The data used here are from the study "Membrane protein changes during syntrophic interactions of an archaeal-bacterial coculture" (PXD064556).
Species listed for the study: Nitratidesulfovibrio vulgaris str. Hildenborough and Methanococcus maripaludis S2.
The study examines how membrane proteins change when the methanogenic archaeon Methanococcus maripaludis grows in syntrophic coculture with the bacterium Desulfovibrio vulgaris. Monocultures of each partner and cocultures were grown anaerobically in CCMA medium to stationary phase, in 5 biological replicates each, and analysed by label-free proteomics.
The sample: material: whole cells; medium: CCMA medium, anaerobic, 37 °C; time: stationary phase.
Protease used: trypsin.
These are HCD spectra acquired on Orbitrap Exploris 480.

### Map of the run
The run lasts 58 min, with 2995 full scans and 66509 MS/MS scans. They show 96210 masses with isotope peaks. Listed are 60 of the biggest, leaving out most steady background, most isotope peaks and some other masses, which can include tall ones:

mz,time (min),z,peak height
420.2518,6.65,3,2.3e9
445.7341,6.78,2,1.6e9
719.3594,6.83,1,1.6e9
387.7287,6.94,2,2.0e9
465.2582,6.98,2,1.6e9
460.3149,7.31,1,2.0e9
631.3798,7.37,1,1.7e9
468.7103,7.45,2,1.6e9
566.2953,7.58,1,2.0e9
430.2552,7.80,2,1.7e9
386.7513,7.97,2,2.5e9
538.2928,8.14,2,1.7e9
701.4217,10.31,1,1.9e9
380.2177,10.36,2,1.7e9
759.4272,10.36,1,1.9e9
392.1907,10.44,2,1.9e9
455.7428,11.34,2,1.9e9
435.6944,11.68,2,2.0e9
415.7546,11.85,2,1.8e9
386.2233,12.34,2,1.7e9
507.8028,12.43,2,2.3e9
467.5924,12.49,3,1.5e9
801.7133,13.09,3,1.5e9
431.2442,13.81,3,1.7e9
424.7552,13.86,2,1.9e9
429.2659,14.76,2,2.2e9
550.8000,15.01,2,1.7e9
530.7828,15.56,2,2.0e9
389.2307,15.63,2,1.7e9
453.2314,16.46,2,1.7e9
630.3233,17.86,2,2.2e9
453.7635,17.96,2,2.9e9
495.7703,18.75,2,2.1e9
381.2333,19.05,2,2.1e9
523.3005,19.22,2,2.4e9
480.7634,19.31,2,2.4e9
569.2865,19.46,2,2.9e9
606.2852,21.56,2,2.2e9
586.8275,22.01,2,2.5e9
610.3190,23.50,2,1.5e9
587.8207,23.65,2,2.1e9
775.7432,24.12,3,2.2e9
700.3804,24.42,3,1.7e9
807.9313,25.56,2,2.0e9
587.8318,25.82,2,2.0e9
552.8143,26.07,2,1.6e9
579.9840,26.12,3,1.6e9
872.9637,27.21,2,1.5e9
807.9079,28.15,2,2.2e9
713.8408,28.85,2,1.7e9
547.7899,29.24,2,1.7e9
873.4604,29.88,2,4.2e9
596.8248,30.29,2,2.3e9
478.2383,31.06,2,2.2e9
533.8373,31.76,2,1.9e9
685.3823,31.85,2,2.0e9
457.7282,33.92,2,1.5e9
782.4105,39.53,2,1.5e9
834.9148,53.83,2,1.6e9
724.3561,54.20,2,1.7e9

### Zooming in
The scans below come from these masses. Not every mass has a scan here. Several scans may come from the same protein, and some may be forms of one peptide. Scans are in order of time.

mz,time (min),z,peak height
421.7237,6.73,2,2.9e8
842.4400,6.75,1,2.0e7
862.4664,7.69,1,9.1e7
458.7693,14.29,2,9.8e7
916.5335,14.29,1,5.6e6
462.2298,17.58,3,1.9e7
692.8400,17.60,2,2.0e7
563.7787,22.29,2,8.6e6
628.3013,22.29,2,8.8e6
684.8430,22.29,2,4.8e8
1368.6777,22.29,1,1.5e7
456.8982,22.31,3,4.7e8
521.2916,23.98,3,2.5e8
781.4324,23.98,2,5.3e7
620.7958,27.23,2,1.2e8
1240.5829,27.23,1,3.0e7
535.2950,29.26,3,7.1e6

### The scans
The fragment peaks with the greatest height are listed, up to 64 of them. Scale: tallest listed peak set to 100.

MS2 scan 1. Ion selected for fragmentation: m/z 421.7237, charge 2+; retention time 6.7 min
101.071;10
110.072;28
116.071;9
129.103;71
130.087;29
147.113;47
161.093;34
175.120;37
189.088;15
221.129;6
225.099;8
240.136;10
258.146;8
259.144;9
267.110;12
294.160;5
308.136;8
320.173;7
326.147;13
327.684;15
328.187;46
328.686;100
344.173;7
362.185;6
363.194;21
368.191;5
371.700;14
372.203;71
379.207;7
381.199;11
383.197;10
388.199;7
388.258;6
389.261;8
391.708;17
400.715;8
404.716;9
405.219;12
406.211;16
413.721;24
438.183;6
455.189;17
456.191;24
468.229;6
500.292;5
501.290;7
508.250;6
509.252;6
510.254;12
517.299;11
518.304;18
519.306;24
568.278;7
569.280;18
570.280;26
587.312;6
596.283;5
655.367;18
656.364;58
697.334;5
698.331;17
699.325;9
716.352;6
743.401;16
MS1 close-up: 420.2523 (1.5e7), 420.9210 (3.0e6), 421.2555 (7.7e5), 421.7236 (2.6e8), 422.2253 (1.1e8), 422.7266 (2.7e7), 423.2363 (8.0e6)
Assignments: y1 at 147.11 | y3 at 388.26 | y4 at 517.30 | y5++ at 327.68 | b2 at 189.09 | b3 at 326.15 | b4 at 455.19 | b5 at 568.28 | y1-H2O at 129.10 | y1-NH3 at 130.09 | y2-NH3 at 258.15 | b3-H2O at 308.14 | a2 at 161.09 | internal-HELQ at 508.25 | immonium Q at 101.07 | immonium H at 110.07
Putative peptide: TSHELQK, almost certain

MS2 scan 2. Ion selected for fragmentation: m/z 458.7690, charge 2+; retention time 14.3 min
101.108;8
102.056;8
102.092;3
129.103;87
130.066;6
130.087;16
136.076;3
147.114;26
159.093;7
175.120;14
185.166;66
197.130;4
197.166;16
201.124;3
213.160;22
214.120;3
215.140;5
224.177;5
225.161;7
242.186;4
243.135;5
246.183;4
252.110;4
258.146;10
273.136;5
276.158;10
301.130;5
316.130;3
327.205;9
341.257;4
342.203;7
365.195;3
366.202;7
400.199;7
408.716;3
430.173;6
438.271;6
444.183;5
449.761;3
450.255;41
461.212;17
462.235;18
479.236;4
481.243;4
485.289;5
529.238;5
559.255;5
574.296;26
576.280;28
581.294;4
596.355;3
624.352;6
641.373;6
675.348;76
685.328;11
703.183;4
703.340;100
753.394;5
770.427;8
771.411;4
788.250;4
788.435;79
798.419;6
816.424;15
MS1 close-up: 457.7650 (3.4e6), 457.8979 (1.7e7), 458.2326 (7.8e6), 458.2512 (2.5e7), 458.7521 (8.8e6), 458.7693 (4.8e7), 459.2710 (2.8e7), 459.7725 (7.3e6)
Assignments: y1 at 147.11 | y2 at 276.16 | y3 at 462.24 | y4 at 576.28 | y5 at 675.35 | y6 at 788.44 | b2 at 242.19 | b3 at 341.26 | b5 at 641.37 | b6 at 770.43 | y1-H2O at 129.10 | y1-NH3 at 130.09 | y2-H2O at 258.15 | y4-NH3 at 559.26 | y6-NH3 at 771.41 | b2-H2O at 224.18 | b2-NH3 at 225.16 | b4-NH3 at 438.27 | b5-NH3 at 624.35 | b6-NH3 at 753.39 | a1 at 101.11 | precursor-H2O++ at 449.76 | precursor-NH3++ at 450.26 | internal-VN at 214.12 | internal-NW-CO at 273.14 | internal-NW at 301.13 | internal-WE at 316.13 | internal-LVN at 327.21 | internal-VNW at 400.20 | internal-NWE at 430.17 | immonium E at 102.06 | immonium W at 159.09
Putative peptide: KLVNWEK, almost certain
Probably co-isolated: VIEINGDR/2 at m/z 458.25, with y1 at 175.12 | b2 at 213.16 | b3 at 342.20 | y4 at 461.21 | y5 at 574.30 | y6 at 703.34 | y7 at 816.42

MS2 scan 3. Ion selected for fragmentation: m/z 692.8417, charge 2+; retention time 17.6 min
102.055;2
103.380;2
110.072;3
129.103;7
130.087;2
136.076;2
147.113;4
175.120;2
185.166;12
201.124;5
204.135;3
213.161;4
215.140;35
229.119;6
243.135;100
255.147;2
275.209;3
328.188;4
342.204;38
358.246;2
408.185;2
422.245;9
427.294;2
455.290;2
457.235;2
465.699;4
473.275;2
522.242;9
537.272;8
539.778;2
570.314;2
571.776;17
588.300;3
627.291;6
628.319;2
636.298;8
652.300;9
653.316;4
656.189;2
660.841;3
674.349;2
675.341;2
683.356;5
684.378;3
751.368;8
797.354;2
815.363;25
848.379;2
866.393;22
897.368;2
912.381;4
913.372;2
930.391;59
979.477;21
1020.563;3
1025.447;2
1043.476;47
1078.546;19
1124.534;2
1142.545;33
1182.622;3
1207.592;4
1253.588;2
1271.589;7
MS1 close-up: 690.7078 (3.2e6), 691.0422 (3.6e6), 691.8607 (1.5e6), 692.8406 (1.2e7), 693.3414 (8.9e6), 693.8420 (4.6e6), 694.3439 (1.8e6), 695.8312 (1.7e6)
Assignments: y1 at 147.11 | y2 at 275.21 | y3 at 422.25 | y4 at 537.27 | y5 at 652.30 | y6 at 815.36 | y6++ at 408.19 | y7 at 930.39 | y7++ at 465.70 | y8 at 1043.48 | y8++ at 522.24 | y9 at 1142.55 | y9++ at 571.78 | y10 at 1271.59 | y10++ at 636.30 | b2 at 243.14 | b3 at 342.20 | b4 at 455.29 | b5 at 570.31 | y1-H2O at 129.10 | y1-NH3 at 130.09 | y3-CH4SO at 358.25 | y4-CH4SO at 473.28 | y5-CH4SO at 588.30 | y6-CH4SO at 751.37 | y6-H2O at 797.35 | y7-CH4SO at 866.39 | y7-H2O at 912.38 | y7-NH3 at 913.37 | y8-CH4SO at 979.48 | y9-CH4SO at 1078.55 | y9-H2O at 1124.53 | y9-CH4SO++ at 539.78 | y10-CH4SO at 1207.59 | y10-H2O at 1253.59 | y10-H2O++ at 627.29 | a2 at 215.14 | a4 at 427.29 | precursor-CH4SO++ at 660.84 | internal-VI-CO at 185.17 | internal-EV-CO at 201.12 | internal-VI at 213.16 | internal-EV at 229.12 | internal-VID at 328.19 | immonium E at 102.06 | immonium Y at 136.08
Putative peptide: IEVIDYDDM(ox)KK, almost certain

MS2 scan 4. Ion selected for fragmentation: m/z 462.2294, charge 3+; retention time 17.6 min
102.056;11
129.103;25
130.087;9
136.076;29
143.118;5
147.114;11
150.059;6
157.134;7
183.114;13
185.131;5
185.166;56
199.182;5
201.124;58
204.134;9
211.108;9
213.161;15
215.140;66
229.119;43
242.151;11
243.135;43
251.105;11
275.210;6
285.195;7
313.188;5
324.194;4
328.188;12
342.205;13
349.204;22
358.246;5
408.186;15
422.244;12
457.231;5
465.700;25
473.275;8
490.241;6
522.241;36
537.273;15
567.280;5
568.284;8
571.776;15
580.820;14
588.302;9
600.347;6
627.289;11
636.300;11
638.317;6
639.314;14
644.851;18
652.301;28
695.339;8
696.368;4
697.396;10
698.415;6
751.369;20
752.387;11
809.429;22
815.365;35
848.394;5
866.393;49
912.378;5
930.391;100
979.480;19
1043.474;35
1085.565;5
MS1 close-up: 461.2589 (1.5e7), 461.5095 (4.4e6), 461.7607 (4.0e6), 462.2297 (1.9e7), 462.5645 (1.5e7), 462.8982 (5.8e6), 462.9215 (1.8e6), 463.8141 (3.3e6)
Same neutral mass as scan 3, at another charge and at about the same time. Recurring here: scan 3's y6, y6++, y7, y7++, y8, y8++, y9++ and y10++.
Assignments: y1 at 147.11 | y2 at 275.21 | y3 at 422.24 | y4 at 537.27 | y5 at 652.30 | y6 at 815.37 | y6++ at 408.19 | y7 at 930.39 | y7++ at 465.70 | y8 at 1043.47 | y8++ at 522.24 | y9++ at 571.78 | y10++ at 636.30 | b2 at 243.14 | b3 at 342.21 | y1-H2O at 129.10 | y1-NH3 at 130.09 | y3-CH4SO at 358.25 | y4-CH4SO at 473.28 | y5-CH4SO at 588.30 | y6-CH4SO at 751.37 | y7-CH4SO at 866.39 | y7-H2O at 912.38 | y8-CH4SO at 979.48 | y8-CH4SO++ at 490.24 | y10-H2O++ at 627.29 | b3-H2O at 324.19 | a2 at 215.14 | internal-VI-CO at 185.17 | internal-EV-CO at 201.12 | internal-EV-H2O at 211.11 | internal-VI at 213.16 | internal-EV at 229.12 | internal-VID at 328.19 | internal-EVID at 457.23 | immonium E at 102.06 | immonium Y at 136.08
Putative peptide: IEVIDYDDM(ox)KK, almost certain

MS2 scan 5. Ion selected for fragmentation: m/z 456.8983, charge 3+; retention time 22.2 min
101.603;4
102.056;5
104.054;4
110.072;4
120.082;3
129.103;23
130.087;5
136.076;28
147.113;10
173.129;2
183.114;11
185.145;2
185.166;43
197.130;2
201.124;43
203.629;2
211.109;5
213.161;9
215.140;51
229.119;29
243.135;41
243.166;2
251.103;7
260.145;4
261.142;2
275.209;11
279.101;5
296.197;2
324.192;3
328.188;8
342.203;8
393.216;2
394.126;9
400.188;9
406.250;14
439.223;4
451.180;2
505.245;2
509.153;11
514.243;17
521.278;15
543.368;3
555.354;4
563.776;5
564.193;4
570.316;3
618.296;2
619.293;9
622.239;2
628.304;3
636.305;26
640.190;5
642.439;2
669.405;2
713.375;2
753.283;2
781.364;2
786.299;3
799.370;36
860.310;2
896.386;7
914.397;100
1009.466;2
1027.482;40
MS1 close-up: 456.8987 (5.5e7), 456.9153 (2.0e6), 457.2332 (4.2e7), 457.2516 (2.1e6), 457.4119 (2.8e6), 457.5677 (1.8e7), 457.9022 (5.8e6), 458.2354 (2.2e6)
Compared with scan 4, the neutral mass is about 15.99 Da lighter. The peaks in common include that scan's b2, b3, y1 and y2. Moved by the same mass, divided by the ion's charge: that scan's y3 to 406.25, y4 to 521.28, y5 to 636.31, y6 to 799.37, y6++ to 400.19.
Assignments: y1 at 147.11 | y2 at 275.21 | y3 at 406.25 | y3++ at 203.63 | y4 at 521.28 | y4++ at 261.14 | y5 at 636.31 | y6 at 799.37 | y6++ at 400.19 | y7 at 914.40 | y8 at 1027.48 | y8++ at 514.24 | y9++ at 563.78 | y10++ at 628.30 | b2 at 243.14 | b3 at 342.20 | b5 at 570.32 | y1-H2O at 129.10 | y1-NH3 at 130.09 | y5-H2O at 618.30 | y6-H2O at 781.36 | y7-H2O at 896.39 | y8-H2O at 1009.47 | y10-H2O++ at 619.29 | b3-H2O at 324.19 | a2 at 215.14 | internal-VI-CO at 185.17 | internal-EV-CO at 201.12 | internal-EV-H2O at 211.11 | internal-VI at 213.16 | internal-EV at 229.12 | internal-DY-CO at 251.10 | internal-MK at 260.15 | internal-DY at 279.10 | internal-VID at 328.19 | internal-DYD at 394.13 | internal-DYDD at 509.15 | immonium E at 102.06 | immonium M at 104.05 | immonium Y at 136.08
Putative peptide: IEVIDYDDMKK, almost certain

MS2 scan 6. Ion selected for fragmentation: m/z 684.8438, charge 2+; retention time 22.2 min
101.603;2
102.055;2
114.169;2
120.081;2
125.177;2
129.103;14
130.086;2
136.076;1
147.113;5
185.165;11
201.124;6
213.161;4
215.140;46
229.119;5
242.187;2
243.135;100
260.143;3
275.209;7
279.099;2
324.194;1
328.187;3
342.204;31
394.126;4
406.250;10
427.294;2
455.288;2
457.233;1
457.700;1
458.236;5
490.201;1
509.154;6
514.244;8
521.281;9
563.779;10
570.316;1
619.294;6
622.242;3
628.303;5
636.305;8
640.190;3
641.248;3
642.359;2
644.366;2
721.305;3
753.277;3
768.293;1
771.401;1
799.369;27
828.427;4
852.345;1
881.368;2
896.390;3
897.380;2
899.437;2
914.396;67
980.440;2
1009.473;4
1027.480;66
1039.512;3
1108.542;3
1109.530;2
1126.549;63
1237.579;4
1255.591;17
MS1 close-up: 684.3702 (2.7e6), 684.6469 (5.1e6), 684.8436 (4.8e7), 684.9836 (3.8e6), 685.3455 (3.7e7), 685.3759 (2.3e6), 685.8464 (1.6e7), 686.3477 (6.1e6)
The same neutral mass as scan 5, in a different charge state and at about the same time. Recurring here: that scan's y4, y5, y6, y7, y8, y8++, y9++ and y10++.
Assignments: y1 at 147.11 | y2 at 275.21 | y3 at 406.25 | y4 at 521.28 | y5 at 636.31 | y6 at 799.37 | y7 at 914.40 | y7++ at 457.70 | y8 at 1027.48 | y8++ at 514.24 | y9 at 1126.55 | y9++ at 563.78 | y10 at 1255.59 | y10++ at 628.30 | b2 at 243.14 | b3 at 342.20 | b4 at 455.29 | b5 at 570.32 | y1-H2O at 129.10 | y1-NH3 at 130.09 | y7-H2O at 896.39 | y8-H2O at 1009.47 | y9-H2O at 1108.54 | y9-NH3 at 1109.53 | y10-H2O at 1237.58 | y10-H2O++ at 619.29 | b3-H2O at 324.19 | a2 at 215.14 | a4 at 427.29 | internal-VI-CO at 185.17 | internal-EV-CO at 201.12 | internal-VI at 213.16 | internal-EV at 229.12 | internal-MK at 260.14 | internal-DY at 279.10 | internal-VID at 328.19 | internal-DYD at 394.13 | internal-EVID at 457.23 | internal-DDMK at 490.20 | internal-DYDD at 509.15 | immonium E at 102.06 | immonium Y at 136.08
Putative peptide: IEVIDYDDMKK, almost certain
Probably co-isolated: FADTGESEAASSAGEALPGER/3 at m/z 684.65, with y4 at 458.24 | y6 at 642.36 | y7 at 771.40 | y8 at 828.43

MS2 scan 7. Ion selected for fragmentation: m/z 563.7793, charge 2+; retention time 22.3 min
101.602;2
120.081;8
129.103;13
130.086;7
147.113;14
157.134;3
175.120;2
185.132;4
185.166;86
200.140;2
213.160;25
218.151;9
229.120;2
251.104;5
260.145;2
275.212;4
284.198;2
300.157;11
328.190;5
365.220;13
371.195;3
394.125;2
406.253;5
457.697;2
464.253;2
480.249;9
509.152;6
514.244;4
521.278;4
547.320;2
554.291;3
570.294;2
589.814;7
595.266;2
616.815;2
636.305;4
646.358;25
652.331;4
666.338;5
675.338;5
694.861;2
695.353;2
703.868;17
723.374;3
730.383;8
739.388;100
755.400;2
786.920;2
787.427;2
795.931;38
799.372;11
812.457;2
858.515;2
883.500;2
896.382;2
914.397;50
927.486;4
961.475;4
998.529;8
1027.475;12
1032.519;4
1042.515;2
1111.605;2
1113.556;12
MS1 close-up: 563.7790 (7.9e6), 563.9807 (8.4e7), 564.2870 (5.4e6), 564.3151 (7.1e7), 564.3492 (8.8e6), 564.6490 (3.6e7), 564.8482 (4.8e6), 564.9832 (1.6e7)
Compared with scan 6, the neutral mass is about 242.13 Da lighter. The two peak together, so the shorter may have broken off the longer in the ion source. The peaks in common include scan 6's y3, y4, y5, y6, y7, y7++, y8 and y8++. Moved by the same mass: scan 6's b4 to 213.16 (b2 here), b5 to 328.19 (b3 here).
Assignments: y1 at 147.11 | y2 at 275.21 | y3 at 406.25 | y4 at 521.28 | y5 at 636.31 | y6 at 799.37 | y7 at 914.40 | y7++ at 457.70 | y8 at 1027.48 | y8++ at 514.24 | b2 at 213.16 | b3 at 328.19 | y1-H2O at 129.10 | y1-NH3 at 130.09 | y7-H2O at 896.38 | a2 at 185.17 | internal-DYD at 394.13 | internal-DYDD at 509.15
Putative peptide: VIDYDDMKK, almost certain

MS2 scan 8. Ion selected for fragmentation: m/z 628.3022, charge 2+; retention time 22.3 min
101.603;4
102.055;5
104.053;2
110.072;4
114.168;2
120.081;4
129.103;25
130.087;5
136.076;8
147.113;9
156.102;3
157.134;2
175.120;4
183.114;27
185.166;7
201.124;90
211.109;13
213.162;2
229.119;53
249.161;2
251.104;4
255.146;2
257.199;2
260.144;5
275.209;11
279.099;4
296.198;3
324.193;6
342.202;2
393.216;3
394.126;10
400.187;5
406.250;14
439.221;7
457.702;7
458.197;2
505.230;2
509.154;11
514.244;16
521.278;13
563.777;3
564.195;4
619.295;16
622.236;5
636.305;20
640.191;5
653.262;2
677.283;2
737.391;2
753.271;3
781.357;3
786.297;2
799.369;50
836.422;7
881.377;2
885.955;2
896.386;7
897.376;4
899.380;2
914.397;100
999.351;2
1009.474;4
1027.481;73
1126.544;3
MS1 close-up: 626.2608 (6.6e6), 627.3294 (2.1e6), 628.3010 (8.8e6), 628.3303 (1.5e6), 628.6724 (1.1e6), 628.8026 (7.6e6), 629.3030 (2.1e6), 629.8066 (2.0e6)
Compared with scan 6, this peptide measures about 113.08 Da lighter. The two peak together, so the shorter may have broken off the longer in the ion source. Recurring here: scan 6's y5, y6, y7, y7++, y8, y8++, y9 and y9++. Moved by the same mass: scan 6's b3 to 229.12 (b2 here), b4 to 342.20 (b3 here).
Assignments: y1 at 147.11 | y2 at 275.21 | y3 at 406.25 | y4 at 521.28 | y5 at 636.31 | y6 at 799.37 | y6++ at 400.19 | y7 at 914.40 | y7++ at 457.70 | y8 at 1027.48 | y8++ at 514.24 | y9 at 1126.54 | y9++ at 563.78 | b2 at 229.12 | b3 at 342.20 | y1-H2O at 129.10 | y1-NH3 at 130.09 | y2-H2O at 257.20 | y6-H2O at 781.36 | y7-H2O at 896.39 | y7-NH3 at 897.38 | y8-H2O at 1009.47 | b2-H2O at 211.11 | b3-H2O at 324.19 | b4-H2O at 439.22 | a1 at 102.06 | a2 at 201.12 | precursor-H2O++ at 619.30 | internal-VI-CO at 185.17 | internal-VI at 213.16 | internal-DY-CO at 251.10 | internal-MK at 260.14 | internal-DY at 279.10 | internal-DYD at 394.13 | internal-DYDD at 509.15 | immonium M at 104.05 | immonium Y at 136.08
Putative peptide: EVIDYDDMKK, almost certain

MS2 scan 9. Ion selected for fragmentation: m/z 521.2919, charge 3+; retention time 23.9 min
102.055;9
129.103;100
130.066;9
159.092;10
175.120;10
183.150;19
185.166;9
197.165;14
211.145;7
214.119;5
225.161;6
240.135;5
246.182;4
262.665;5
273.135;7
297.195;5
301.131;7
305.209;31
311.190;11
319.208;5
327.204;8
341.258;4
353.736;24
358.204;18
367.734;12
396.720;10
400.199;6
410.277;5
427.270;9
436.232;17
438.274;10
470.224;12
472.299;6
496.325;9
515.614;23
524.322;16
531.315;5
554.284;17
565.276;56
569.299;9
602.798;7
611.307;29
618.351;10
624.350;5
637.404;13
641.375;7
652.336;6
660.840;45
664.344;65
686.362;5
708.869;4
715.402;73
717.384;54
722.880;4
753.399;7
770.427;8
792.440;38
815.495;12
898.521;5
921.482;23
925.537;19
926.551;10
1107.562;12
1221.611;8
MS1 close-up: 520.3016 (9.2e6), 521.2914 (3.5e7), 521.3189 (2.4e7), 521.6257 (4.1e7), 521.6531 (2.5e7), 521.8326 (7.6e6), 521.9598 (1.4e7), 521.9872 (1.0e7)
Relative to scan 2, this peptide measures about 645.33 Da heavier. Shared peaks include that scan's b3, b5 and b6. Moved by the same mass: scan 2's y1 to 792.44 (y6 here), y2 to 921.48 (y7 here), y3 to 1107.56 (y8 here), y4 to 1221.61 (y9 here).
Assignments: y1 at 175.12 | y3 at 436.23 | y4 at 565.28 | y5 at 664.34 | y6 at 792.44 | y6++ at 396.72 | y7 at 921.48 | y8 at 1107.56 | y8++ at 554.28 | y9 at 1221.61 | y9++ at 611.31 | y10++ at 660.84 | y11++ at 717.38 | b3 at 341.26 | b5 at 641.38 | b6 at 770.43 | b7 at 898.52 | y9-NH3++ at 602.80 | y11-NH3++ at 708.87 | b2-NH3 at 225.16 | b4-NH3 at 438.27 | b5-NH3 at 624.35 | b6-NH3 at 753.40 | precursor-NH3+++ at 515.61 | internal-VN at 214.12 | internal-NW-CO at 273.14 | internal-NW at 301.13 | internal-LVN at 327.20 | internal-VNW at 400.20 | immonium E at 102.06 | immonium W at 159.09
Putative peptide: KLVNWEKVENFR, almost certain
Probably co-isolated: IGKQPIPIPSGVEVK/3 at m/z 521.32, with y2 at 246.18 | b4 at 427.27 | b5 at 524.32 | y5 at 531.32 | y6 at 618.35 | b6 at 637.40 | y7 at 715.40 | y9 at 925.54

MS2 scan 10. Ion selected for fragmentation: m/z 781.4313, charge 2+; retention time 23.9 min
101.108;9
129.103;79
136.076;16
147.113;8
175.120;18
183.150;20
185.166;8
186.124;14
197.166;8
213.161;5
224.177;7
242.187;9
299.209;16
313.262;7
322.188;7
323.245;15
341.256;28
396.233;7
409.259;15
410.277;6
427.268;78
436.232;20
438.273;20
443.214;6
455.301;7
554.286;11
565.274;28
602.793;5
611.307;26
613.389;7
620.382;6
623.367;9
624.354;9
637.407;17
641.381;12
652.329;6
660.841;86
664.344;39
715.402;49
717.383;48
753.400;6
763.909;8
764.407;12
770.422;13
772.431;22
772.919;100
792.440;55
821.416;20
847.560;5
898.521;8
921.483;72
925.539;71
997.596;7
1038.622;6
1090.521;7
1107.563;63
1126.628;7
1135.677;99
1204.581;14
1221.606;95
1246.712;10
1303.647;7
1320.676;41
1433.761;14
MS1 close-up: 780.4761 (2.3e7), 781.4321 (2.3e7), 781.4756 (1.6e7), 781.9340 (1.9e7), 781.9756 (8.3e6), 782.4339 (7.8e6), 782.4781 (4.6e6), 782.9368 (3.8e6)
Same neutral mass as scan 9, in a different charge state and at about the same time. Shared peaks include that scan's y6, y7, y8, y8++, y9, y9++, y10++ and y11++.
Assignments: y1 at 175.12 | y2 at 322.19 | y3 at 436.23 | y4 at 565.27 | y5 at 664.34 | y6 at 792.44 | y7 at 921.48 | y8 at 1107.56 | y8++ at 554.29 | y9 at 1221.61 | y9++ at 611.31 | y10 at 1320.68 | y10++ at 660.84 | y11 at 1433.76 | y11++ at 717.38 | b2 at 242.19 | b3 at 341.26 | b4 at 455.30 | b5 at 641.38 | b6 at 770.42 | b7 at 898.52 | b8 at 997.60 | b9 at 1126.63 | y9-NH3 at 1204.58 | y9-NH3++ at 602.79 | y10-NH3 at 1303.65 | y10-NH3++ at 652.33 | b2-H2O at 224.18 | b3-H2O at 323.25 | b4-NH3 at 438.27 | b5-H2O at 623.37 | b5-NH3 at 624.35 | b6-NH3 at 753.40 | a1 at 101.11 | a3 at 313.26 | a5 at 613.39 | precursor-H2O++ at 772.43 | precursor-NH3++ at 772.92 | internal-LV-CO at 185.17 | internal-LV at 213.16
Putative peptide: KLVNWEKVENFR, almost certain
Probably co-isolated: IGKQPIPIPSGVEVK/2 at m/z 781.47, with y1 at 147.11 | b3 at 299.21 | b4 at 427.27 | b6 at 637.41 | y7 at 715.40 | y9 at 925.54 | y10 at 1038.62 | y11 at 1135.68

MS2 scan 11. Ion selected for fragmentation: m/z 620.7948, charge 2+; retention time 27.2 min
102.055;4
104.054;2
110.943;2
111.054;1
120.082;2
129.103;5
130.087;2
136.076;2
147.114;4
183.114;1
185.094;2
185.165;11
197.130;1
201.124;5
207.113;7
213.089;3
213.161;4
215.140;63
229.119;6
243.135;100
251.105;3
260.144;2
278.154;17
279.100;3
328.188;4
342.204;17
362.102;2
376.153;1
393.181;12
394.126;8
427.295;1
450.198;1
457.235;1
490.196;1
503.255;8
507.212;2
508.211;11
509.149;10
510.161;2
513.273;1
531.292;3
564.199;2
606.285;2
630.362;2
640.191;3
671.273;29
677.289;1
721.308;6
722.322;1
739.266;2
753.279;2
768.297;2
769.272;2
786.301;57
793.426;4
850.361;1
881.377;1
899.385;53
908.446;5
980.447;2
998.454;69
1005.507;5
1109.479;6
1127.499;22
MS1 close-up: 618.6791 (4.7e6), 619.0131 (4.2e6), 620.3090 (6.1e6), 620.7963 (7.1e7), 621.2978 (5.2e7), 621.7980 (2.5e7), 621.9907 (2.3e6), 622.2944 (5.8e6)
Against scan 6, this peptide measures about 128.10 Da lighter. Recurring here: scan 6's b2, b3 and y1. Moved by the same mass: scan 6's y3 to 278.15 (y2 here), y4 to 393.18 (y3 here), y5 to 508.21 (y4 here), y6 to 671.27 (y5 here), y7 to 786.30 (y6 here).
Assignments: y1 at 147.11 | y2 at 278.15 | y3 at 393.18 | y4 at 508.21 | y5 at 671.27 | y6 at 786.30 | y7 at 899.39 | y7++ at 450.20 | y8 at 998.45 | y9 at 1127.50 | b2 at 243.14 | b3 at 342.20 | y1-H2O at 129.10 | y1-NH3 at 130.09 | y2-H2O at 260.14 | y3-NH3 at 376.15 | y4-H2O at 490.20 | y6-H2O at 768.30 | y6-NH3 at 769.27 | y7-H2O at 881.38 | y8-H2O at 980.45 | y9-H2O at 1109.48 | a2 at 215.14 | internal-VI-CO at 185.17 | internal-EV-CO at 201.12 | internal-VI at 213.16 | internal-EV at 229.12 | internal-DY-CO at 251.11 | internal-DY at 279.10 | internal-VID at 328.19 | internal-DDM at 362.10 | internal-DYD at 394.13 | internal-EVID at 457.24 | internal-IDYD at 507.21 | immonium E at 102.06 | immonium M at 104.05 | immonium Y at 136.08
Putative peptide: IEVIDYDDMK, almost certain
Probably co-isolated: SFPDYVEQVR/2 at m/z 620.31, with y4 at 531.29 | y5 at 630.36 | y6 at 793.43 | y7 at 908.45 | y8 at 1005.51

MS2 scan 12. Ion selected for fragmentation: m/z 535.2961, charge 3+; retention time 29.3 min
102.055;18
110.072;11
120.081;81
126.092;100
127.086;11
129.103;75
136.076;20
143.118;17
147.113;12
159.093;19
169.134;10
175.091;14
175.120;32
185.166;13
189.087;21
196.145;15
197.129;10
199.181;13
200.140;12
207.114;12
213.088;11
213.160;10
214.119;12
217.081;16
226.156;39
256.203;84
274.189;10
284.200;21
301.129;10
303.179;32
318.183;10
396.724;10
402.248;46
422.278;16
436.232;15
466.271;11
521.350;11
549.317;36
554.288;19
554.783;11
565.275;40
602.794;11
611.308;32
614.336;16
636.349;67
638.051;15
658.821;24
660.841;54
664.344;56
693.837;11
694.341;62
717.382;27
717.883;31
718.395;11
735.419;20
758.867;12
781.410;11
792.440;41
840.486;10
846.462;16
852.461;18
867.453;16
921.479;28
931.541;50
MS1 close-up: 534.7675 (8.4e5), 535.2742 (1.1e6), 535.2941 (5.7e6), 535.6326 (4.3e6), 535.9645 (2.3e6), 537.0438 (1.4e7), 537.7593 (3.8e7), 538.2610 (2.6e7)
Compared with scan 9, the neutral mass is about 42.01 Da heavier. Shared peaks include that scan's y5, y6, y6++, y7, y8++, y9++, y10++ and y11++.
Assignments: y1 at 175.12 | y3 at 436.23 | y4 at 565.28 | y5 at 664.34 | y6 at 792.44 | y6++ at 396.72 | y7 at 921.48 | y8++ at 554.29 | y9++ at 611.31 | y10++ at 660.84 | y11++ at 717.38 | b2 at 284.20 | y9-NH3++ at 602.79 | a1 at 143.12 | a2 at 256.20 | immonium E at 102.06 | immonium F at 120.08 | immonium K(ac)-NH3 at 126.09 | immonium W at 159.09 | y11++ isotope at 717.88
Putative peptide: K(ac)LVNWEKVENFR, almost certain

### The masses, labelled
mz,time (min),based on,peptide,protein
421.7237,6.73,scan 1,TSHELQK,poR
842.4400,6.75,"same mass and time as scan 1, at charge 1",TSHELQK,poR
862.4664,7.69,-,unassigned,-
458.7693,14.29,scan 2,KLVNWEK,poR
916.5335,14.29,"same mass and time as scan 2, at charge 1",KLVNWEK,poR
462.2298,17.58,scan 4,IEVIDYDDM(ox)KK,poR
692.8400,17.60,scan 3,IEVIDYDDM(ox)KK,poR
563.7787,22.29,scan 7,VIDYDDMKK,poR
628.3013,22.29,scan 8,EVIDYDDMKK,poR
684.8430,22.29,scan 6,IEVIDYDDMKK,poR
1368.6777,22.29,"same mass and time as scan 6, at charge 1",IEVIDYDDMKK,poR
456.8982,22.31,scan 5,IEVIDYDDMKK,poR
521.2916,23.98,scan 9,KLVNWEKVENFR,poR
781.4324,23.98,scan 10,KLVNWEKVENFR,poR
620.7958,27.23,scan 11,IEVIDYDDMK,poR
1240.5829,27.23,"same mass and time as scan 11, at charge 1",IEVIDYDDMK,poR
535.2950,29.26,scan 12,K(ac)LVNWEKVENFR,poR

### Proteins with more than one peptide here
- Scans 1, 2, 3, 4, 5, 6, 7, 8, 9, 10, 11 and 12: 7 peptides of Pyruvate:ferredoxin oxidoreductase (poR, Q726T1, Nitratidesulfovibrio vulgaris). These scans cover residues 176-204 of its 1215 residues.